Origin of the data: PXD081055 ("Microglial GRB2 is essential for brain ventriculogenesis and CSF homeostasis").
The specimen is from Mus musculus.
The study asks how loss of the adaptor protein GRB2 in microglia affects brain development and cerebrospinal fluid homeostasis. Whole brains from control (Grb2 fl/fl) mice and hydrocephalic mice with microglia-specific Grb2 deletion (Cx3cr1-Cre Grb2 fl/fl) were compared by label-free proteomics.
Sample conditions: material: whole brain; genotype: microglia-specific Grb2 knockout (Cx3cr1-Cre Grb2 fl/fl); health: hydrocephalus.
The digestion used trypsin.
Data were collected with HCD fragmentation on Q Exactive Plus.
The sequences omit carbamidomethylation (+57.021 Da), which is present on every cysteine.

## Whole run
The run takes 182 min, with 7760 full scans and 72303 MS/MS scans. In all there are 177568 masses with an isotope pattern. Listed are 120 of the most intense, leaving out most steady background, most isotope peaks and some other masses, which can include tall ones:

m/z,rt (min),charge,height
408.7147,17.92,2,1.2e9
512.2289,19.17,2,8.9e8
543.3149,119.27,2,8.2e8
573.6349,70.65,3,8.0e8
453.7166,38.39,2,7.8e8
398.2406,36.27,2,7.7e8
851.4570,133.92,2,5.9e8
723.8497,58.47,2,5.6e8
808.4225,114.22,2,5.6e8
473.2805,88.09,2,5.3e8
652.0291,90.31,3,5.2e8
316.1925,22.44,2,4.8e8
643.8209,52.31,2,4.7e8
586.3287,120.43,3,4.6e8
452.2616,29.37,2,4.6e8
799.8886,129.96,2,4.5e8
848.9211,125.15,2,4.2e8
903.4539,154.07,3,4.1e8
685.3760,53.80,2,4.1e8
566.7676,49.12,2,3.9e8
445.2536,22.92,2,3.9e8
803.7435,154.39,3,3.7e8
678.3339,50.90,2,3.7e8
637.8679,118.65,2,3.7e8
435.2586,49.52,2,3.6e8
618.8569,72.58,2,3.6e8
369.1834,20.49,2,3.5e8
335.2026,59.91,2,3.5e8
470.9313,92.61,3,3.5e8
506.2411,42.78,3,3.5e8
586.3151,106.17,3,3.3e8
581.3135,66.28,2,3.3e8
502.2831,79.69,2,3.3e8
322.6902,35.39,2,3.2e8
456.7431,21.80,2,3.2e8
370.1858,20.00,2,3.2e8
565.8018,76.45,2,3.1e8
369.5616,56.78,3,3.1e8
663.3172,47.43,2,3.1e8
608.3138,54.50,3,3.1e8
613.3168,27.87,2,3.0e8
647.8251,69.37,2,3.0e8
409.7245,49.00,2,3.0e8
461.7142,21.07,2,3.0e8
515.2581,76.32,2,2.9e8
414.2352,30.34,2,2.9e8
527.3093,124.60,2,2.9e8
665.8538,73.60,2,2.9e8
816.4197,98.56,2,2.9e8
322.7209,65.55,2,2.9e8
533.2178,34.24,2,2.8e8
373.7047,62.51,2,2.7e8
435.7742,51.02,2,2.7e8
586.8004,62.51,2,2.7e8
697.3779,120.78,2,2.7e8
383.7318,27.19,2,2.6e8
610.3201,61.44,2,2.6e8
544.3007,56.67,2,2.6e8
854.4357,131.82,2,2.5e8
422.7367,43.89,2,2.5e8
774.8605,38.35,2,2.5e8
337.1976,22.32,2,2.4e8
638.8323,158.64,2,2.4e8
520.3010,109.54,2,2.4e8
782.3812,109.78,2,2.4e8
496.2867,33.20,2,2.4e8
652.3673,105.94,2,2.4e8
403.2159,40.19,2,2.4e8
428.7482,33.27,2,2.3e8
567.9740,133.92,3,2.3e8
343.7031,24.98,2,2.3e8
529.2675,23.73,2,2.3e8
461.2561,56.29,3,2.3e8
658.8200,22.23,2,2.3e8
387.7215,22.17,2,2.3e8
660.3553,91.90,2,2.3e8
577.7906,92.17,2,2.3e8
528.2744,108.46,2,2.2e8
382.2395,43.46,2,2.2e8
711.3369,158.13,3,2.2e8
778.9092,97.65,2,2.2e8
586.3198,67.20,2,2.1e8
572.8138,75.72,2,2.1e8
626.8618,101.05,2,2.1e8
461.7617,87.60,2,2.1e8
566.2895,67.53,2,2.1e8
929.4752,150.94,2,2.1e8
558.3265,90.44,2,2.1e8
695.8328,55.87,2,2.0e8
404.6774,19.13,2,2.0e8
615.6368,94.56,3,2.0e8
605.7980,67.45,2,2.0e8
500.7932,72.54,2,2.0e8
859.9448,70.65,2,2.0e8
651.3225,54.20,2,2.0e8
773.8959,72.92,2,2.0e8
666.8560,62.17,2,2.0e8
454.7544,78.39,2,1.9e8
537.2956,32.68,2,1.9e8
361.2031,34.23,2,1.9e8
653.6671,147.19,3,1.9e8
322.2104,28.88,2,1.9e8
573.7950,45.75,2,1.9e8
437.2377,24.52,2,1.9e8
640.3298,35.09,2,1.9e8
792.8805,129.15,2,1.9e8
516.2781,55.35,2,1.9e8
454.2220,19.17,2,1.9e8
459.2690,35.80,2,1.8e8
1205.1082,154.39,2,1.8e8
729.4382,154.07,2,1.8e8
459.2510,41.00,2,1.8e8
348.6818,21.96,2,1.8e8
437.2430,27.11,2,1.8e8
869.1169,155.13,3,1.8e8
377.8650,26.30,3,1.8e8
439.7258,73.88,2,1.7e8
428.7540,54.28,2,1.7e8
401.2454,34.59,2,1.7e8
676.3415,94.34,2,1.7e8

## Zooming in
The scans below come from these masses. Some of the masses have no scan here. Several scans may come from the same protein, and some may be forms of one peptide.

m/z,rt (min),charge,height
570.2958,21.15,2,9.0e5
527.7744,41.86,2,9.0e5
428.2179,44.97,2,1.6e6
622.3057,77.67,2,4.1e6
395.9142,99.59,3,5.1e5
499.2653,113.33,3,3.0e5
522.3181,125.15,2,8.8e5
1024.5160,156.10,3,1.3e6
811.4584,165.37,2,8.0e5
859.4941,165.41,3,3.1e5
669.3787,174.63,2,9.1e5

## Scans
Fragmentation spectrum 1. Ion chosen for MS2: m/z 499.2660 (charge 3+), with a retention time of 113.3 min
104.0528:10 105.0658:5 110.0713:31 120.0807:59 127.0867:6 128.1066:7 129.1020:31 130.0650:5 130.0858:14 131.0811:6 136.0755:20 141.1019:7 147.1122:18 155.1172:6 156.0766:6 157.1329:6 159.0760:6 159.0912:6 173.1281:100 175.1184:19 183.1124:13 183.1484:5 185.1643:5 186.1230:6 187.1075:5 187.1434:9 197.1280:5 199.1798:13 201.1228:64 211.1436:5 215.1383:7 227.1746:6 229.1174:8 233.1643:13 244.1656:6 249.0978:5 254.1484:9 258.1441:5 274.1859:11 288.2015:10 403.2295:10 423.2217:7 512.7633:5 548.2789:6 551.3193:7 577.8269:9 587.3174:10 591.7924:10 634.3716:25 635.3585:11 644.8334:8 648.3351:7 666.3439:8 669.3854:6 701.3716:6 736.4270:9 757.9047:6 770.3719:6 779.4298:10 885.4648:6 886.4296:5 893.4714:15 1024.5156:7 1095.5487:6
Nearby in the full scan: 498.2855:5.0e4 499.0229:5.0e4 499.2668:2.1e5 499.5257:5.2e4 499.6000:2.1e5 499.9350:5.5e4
Top candidate: SILSAMNLDKFEK
Confidence: 99%
From: GTPase-activating Rap/Ran-GAP domain-like protein 3 (Garnl3, Q3V0G7)
Matched peaks:
104.0528 → imm M
120.0807 → imm F
129.1020 → y1-H2O
130.0858 → y1-NH3
131.0811 → internal-SA-CO
147.1122 → y1
159.0760 → internal-SA
173.1281 → a2
183.1124 → b2-H2O
199.1798 → internal-IL-CO
201.1228 → b2
227.1746 → internal-IL
229.1174 → internal-LD
258.1441 → y2-H2O
423.2217 → y3
512.7633 → y8²⁺
548.2789 → y9²⁺
551.3193 → y4
591.7924 → y10²⁺
648.3351 → y11²⁺
666.3439 → y5
779.4298 → y6
893.4714 → y7
1024.5156 → y8
1095.5487 → y9

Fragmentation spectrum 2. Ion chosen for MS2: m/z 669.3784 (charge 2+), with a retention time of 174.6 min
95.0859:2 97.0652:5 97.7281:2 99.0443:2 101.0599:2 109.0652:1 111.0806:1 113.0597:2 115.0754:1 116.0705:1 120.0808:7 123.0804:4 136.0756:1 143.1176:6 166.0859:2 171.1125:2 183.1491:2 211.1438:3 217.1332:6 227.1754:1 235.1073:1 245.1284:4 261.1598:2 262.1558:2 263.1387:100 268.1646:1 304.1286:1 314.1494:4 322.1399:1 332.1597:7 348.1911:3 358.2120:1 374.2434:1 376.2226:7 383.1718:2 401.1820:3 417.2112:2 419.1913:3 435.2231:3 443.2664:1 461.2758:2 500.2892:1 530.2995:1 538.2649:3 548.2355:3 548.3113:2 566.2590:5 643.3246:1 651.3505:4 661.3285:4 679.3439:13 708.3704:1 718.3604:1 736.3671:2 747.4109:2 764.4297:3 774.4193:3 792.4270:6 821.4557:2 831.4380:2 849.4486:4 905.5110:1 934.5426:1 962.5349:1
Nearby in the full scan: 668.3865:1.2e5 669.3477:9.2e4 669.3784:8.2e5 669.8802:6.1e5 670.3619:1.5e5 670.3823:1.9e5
Top candidate: GLPFSSFLILPF
Confidence: 99%
From: Ephexin-1 (Ngef, Q8CHT1)
Matched peaks:
120.0808 → imm F
143.1176 → a2
166.0859 → y1
171.1125 → b2
183.1491 → internal-LP-CO
211.1438 → internal-LP
227.1754 → internal-LI
235.1073 → internal-FS
245.1284 → y2-H2O
261.1598 → internal-FL
263.1387 → y2
268.1646 → b3
304.1286 → internal-FSS-H2O
314.1494 → internal-PFS-H2O
322.1399 → internal-FSS
332.1597 → internal-PFS
348.1911 → internal-SFL
358.2120 → y3-H2O
374.2434 → internal-FLI
376.2226 → y3
419.1913 → internal-PFSS
435.2231 → internal-SSFL
461.2758 → internal-SFLI
566.2590 → internal-PFSSF
679.3439 → internal-PFSSFL
708.3704 → a7
718.3604 → b7-H2O
736.3671 → b7
821.4557 → a8
831.4380 → b8-H2O
849.4486 → b8
905.5110 → y8-H2O
934.5426 → a9
962.5349 → b9

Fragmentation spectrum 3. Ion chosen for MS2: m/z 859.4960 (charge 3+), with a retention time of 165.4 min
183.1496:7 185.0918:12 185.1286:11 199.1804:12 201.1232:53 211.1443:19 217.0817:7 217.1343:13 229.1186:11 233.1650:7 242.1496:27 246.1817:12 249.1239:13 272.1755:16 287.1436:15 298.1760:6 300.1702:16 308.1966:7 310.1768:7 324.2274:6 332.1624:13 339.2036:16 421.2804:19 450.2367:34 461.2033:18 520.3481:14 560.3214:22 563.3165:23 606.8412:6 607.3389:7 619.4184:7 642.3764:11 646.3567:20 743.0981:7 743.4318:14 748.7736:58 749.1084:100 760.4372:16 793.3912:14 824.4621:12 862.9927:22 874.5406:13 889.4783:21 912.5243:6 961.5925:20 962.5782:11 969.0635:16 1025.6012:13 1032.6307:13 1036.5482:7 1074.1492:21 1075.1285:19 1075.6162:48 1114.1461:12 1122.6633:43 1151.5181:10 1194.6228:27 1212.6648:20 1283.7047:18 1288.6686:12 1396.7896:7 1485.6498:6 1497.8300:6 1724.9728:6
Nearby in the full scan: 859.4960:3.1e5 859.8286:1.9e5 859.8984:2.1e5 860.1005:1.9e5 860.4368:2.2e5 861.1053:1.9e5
Top candidate: SLMPPLLVVQTLAHNSTATLSIIR as its M+1 isotope
Confidence: 99%
From: Vacuolar protein sorting-associated protein 11 homolog (Vps11, Q91W86)
Matched peaks:
201.1232 → b2
308.1966 → internal-PPL
324.2274 → internal-PLL
332.1624 → b3
421.2804 → internal-PPLL
520.3481 → internal-PPLLV
606.8412 → y11²⁺
607.3389 → y11²⁺ iso1
619.4184 → internal-PPLLVV
748.7736 → y21³⁺
749.1084 → y21³⁺ iso1
862.9927 → y16²⁺
874.5406 → y8
912.5243 → y17²⁺
969.0635 → y18²⁺
1025.6012 → y19²⁺
1074.1492 → y20²⁺
1075.6162 → y10
1114.1461 → y21-NH3²⁺
1122.6633 → y21²⁺
1212.6648 → y11
1283.7047 → y12
1396.7896 → y13
1497.8300 → y14
1724.9728 → y16

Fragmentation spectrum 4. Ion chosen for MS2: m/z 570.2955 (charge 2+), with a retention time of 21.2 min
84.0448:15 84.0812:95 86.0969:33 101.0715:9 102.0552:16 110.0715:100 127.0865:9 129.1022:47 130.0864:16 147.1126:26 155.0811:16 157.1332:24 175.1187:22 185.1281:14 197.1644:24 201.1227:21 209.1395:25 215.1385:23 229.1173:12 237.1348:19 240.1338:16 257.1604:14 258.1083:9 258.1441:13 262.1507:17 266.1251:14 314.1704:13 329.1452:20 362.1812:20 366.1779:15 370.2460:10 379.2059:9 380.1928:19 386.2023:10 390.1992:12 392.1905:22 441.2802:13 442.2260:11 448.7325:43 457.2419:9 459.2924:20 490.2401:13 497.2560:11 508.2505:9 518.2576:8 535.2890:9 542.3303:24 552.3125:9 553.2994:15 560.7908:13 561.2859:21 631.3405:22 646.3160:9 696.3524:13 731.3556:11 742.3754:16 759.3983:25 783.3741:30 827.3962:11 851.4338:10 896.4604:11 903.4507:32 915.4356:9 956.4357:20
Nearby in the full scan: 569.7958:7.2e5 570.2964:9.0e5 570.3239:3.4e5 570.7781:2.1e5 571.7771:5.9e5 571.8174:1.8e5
Top candidate: ELHQLQNEK as its M+1 isotope
Confidence: 90%
From: STE20-like serine/threonine-protein kinase (Slk, O54988)
Matched peaks:
84.0448 → imm E-H2O
84.0812 → imm K-NH3
86.0969 → imm L/I
101.0715 → imm Q
102.0552 → a1
110.0715 → imm H
129.1022 → y1-H2O
130.0864 → y1-NH3
147.1126 → y1
215.1385 → a2
258.1441 → y2-H2O
362.1812 → b3-H2O
379.2059 → internal-LHQ
380.1928 → b3
390.1992 → y3
448.7325 → y7²⁺
490.2401 → b4-H2O
508.2505 → b4
518.2576 → y4
560.7908 → precursor-H2O²⁺
561.2859 → precursor-NH3²⁺
631.3405 → y5
742.3754 → y6-NH3
759.3983 → y6
896.4604 → y7

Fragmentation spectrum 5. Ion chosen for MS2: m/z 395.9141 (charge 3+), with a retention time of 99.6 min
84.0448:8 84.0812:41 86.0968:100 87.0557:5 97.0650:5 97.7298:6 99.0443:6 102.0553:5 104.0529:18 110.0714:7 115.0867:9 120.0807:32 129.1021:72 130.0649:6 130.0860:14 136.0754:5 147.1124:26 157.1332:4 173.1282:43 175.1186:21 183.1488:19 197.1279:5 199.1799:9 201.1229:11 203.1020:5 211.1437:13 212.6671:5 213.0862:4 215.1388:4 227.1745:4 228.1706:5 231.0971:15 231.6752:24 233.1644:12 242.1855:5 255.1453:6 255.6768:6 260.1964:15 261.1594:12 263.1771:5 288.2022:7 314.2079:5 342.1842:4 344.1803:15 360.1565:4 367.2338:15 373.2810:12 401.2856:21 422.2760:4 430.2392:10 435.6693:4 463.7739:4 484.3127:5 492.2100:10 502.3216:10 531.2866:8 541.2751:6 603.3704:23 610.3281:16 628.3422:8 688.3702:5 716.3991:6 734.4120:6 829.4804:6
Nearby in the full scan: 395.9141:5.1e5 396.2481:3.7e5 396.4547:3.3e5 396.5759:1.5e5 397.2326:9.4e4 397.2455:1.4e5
Top candidate: LKPLMTELLK
Confidence: 99%
From: Transportin-2 (Tnpo2, Q99LG2) (or a close relative)
Matched peaks:
84.0448 → imm E-H2O
84.0812 → imm K-NH3
86.0968 → imm L/I
102.0553 → imm E
104.0529 → imm M
129.1021 → y1-H2O
130.0860 → y1-NH3
147.1124 → y1
242.1855 → b2
260.1964 → y2
342.1842 → internal-PLM
344.1803 → internal-TEL
373.2810 → y3
463.7739 → b8²⁺
484.3127 → y4-H2O
502.3216 → y4
603.3704 → y5
716.3991 → y6-H2O
734.4120 → y6
829.4804 → y7-H2O

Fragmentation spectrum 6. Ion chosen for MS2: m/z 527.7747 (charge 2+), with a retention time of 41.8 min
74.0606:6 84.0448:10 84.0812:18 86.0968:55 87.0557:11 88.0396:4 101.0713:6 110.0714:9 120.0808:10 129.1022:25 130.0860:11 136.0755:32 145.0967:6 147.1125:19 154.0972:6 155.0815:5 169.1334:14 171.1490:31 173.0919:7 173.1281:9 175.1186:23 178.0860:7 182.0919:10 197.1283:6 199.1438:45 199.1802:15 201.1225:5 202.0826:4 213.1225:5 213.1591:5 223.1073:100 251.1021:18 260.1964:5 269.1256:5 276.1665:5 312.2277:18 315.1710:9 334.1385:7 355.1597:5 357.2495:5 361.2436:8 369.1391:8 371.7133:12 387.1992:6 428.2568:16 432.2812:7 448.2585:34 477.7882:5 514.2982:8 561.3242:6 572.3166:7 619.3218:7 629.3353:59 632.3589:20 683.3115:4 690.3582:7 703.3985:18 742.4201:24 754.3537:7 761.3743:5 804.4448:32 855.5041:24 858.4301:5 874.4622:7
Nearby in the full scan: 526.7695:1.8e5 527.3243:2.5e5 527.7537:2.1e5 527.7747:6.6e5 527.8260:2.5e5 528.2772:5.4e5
Top candidate: SYTAAEATLK
Confidence: 99%
From: Ubiquitin-like modifier-activating enzyme 6 (Uba6, Q8C7R4)
Matched peaks:
74.0606 → imm T
84.0448 → imm E-H2O
84.0812 → imm K-NH3
86.0968 → imm L/I
129.1022 → y1-H2O
130.0860 → y1-NH3
136.0755 → imm Y
147.1125 → y1
223.1073 → a2
251.1021 → b2
260.1964 → y2
334.1385 → b3-H2O
361.2436 → y3
432.2812 → y4
561.3242 → y5
632.3589 → y6
703.3985 → y7
804.4448 → y8
Apparently also in the isolation window: VVLIGGKPDR/2 at m/z 527.33, with y1 175.1186, b2 199.1438, b3 312.2277, y3 387.1992, y5 572.3166, y6 629.3353, y7 742.4201, y8 855.5041

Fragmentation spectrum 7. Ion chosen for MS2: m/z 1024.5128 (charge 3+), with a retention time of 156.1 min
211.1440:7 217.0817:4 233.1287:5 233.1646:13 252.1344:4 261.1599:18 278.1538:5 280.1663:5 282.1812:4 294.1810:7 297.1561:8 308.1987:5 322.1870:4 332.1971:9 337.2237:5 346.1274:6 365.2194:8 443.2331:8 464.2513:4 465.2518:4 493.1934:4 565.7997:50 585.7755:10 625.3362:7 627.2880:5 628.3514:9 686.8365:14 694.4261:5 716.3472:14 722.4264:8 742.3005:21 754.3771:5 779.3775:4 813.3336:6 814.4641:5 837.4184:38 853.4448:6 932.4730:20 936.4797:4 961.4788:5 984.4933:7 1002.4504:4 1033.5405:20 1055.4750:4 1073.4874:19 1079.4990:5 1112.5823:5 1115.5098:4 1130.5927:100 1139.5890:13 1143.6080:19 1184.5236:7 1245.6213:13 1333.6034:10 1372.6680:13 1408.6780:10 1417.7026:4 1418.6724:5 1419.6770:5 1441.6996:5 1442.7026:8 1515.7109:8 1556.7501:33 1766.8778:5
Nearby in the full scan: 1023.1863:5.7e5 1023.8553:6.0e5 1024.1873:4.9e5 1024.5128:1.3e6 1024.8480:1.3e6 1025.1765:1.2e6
Top candidate: IFSEESVPLFGPPLPSPPVFTDHQEFR as its M+2 isotope
Confidence: 90%
From: GTPase-activating Rap/Ran-GAP domain-like protein 3 (Garnl3, Q3V0G7)
Matched peaks:
233.1646 → a2
252.1344 → internal-GPP
261.1599 → b2
294.1810 → internal-PPV
308.1987 → internal-PPL
322.1870 → y2
346.1274 → internal-SEE
365.2194 → internal-GPPL
493.1934 → internal-FSEE
625.3362 → internal-PSPPVF
686.8365 → y11²⁺
716.3472 → y5
932.4730 → y16²⁺
1079.4990 → y8
1139.5890 → y20²⁺
1372.6680 → y11
1441.6996 → y12-H2O
1442.7026 → y12-H2O iso1
1556.7501 → y13
1766.8778 → y15

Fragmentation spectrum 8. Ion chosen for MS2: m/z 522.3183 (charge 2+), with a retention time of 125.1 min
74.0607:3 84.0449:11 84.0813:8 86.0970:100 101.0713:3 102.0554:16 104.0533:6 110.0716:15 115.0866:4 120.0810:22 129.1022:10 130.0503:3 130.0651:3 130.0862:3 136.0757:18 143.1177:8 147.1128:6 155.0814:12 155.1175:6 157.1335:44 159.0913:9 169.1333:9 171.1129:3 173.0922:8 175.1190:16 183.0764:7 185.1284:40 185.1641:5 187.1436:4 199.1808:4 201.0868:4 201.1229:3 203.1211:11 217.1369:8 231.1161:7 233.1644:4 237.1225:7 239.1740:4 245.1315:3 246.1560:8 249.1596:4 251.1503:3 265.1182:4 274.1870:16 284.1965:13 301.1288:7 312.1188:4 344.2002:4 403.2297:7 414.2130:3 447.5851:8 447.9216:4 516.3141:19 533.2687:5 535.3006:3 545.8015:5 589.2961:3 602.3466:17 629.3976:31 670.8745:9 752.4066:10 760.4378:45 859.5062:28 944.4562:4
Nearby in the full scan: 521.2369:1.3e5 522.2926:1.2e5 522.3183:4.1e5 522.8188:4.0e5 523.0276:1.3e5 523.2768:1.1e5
Top candidate: ALVMLLEVR
Confidence: 99%
From: Transportin-2 (Tnpo2, Q99LG2) (or a close relative)
Matched peaks:
84.0449 → imm E-H2O
86.0970 → imm L/I
102.0554 → imm E
104.0533 → imm M
157.1335 → a2
175.1190 → y1
185.1284 → b2
203.1211 → internal-VM-CO
217.1369 → internal-ML-CO
231.1161 → internal-VM
245.1315 → internal-ML
274.1870 → y2
284.1965 → b3
344.2002 → internal-LVM
403.2297 → y3
516.3141 → y4
629.3976 → y5
760.4378 → y6
859.5062 → y7

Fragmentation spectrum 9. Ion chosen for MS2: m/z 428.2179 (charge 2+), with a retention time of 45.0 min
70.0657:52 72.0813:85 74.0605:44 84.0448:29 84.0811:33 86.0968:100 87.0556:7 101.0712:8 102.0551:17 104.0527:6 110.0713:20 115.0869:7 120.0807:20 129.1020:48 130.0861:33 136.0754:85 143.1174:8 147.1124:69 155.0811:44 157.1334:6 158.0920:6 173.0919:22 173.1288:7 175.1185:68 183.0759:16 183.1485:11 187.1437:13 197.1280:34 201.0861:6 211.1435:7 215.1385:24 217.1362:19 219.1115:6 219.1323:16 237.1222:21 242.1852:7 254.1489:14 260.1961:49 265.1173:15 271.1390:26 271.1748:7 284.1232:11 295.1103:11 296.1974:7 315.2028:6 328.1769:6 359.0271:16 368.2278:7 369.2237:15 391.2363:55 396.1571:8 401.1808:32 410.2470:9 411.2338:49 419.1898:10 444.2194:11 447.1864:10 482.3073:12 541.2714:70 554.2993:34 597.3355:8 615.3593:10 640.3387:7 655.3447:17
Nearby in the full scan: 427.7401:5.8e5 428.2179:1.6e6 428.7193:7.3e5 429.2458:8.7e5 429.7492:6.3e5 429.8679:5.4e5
Top candidate: EATYMLK
Confidence: 99%
From: Ephexin-1 (Ngef, Q8CHT1)
Matched peaks:
74.0605 → imm T
84.0448 → imm E-H2O
84.0811 → imm K-NH3
86.0968 → imm L/I
102.0551 → a1
104.0527 → imm M
129.1020 → y1-H2O
130.0861 → y1-NH3
136.0754 → imm Y
147.1124 → y1
173.0919 → a2
183.0759 → b2-H2O
201.0861 → b2
242.1852 → y2-H2O
260.1961 → y2
284.1232 → b3-H2O
328.1769 → y5²⁺
391.2363 → y3
396.1571 → internal-TYM
447.1864 → b4-H2O
554.2993 → y4
655.3447 → y5

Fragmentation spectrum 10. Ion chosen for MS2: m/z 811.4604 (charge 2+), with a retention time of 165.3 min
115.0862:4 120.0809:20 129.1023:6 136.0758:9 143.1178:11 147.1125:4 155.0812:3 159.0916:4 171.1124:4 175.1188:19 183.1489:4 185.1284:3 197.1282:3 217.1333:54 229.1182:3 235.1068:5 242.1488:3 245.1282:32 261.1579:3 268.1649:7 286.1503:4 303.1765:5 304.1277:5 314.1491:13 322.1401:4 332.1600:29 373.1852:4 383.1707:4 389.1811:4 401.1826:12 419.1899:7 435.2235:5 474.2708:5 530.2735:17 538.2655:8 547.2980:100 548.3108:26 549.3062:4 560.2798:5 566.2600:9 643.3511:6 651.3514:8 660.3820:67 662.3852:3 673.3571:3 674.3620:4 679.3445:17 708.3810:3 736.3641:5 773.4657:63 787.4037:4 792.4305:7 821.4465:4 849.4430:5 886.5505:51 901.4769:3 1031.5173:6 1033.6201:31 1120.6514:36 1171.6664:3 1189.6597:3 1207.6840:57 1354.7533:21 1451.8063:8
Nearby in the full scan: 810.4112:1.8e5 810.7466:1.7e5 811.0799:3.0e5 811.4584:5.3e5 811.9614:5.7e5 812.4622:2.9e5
Compared with scan 2, this peptide measures about 284.16 Da heavier. Recurring here: that scan's b2, b3, b7 and b8. Shifted by that mass: that scan's y2 to 547.2980 (y4 here), y3 to 660.3820 (y5 here).
Top candidate: GLPFSSFLILPFQR
Confidence: 99%
From: Ephexin-1 (Ngef, Q8CHT1)
Matched peaks:
120.0809 → imm F
143.1178 → a2
171.1124 → b2
175.1188 → y1
217.1333 → internal-PF-CO
235.1068 → internal-FS
245.1282 → internal-PF
261.1579 → internal-FL
268.1649 → b3
286.1503 → y2-NH3
303.1765 → y2
304.1277 → internal-FSS-H2O
314.1491 → internal-PFS-H2O
322.1401 → internal-FSS
332.1600 → internal-PFS
373.1852 → internal-PFQ
419.1899 → internal-PFSS
435.2235 → internal-SSFL
530.2735 → y4-NH3
547.2980 → y4
566.2600 → internal-PFSSF
643.3511 → y5-NH3
660.3820 → y5
679.3445 → internal-PFSSFL
736.3641 → b7
773.4657 → y6
849.4430 → b8
886.5505 → y7
1033.6201 → y8
1120.6514 → y9
1207.6840 → y10
1354.7533 → y11
1451.8063 → y12

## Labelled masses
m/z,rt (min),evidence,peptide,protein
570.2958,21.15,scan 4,ELHQLQNEK as its M+1 isotope,Slk
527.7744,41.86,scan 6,SYTAAEATLK,Uba6
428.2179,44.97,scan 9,EATYMLK,Ngef
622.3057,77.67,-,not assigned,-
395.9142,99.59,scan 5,LKPLMTELLK,Tnpo2 (or a close relative)
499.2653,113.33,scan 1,SILSAMNLDKFEK,Garnl3
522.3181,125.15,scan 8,ALVMLLEVR,Tnpo2 (or a close relative)
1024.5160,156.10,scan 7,IFSEESVPLFGPPLPSPPVFTDHQEFR as its M+2 isotope,Garnl3
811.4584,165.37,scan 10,GLPFSSFLILPFQR,Ngef
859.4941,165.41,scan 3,SLMPPLLVVQTLAHNSTATLSIIR as its M+1 isotope,Vps11
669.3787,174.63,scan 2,GLPFSSFLILPF,Ngef

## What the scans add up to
- Scans 1 and 7: 2 peptides of GTPase-activating Rap/Ran-GAP domain-like protein 3 (Garnl3, Q3V0G7). These scans cover residues 188-200 and 369-395 of its 1038 residues.
- Scans 2, 9 and 10: 3 peptides of Ephexin-1 (Ngef, Q8CHT1). These scans cover residues 402-415 and 576-582 of its 710 residues.
- Scans 5 and 8: 2 peptides of Transportin-2 (Tnpo2, Q99LG2). These scans cover residues 236-244 and 475-484 of its 887 residues. Each could also come from a close relative.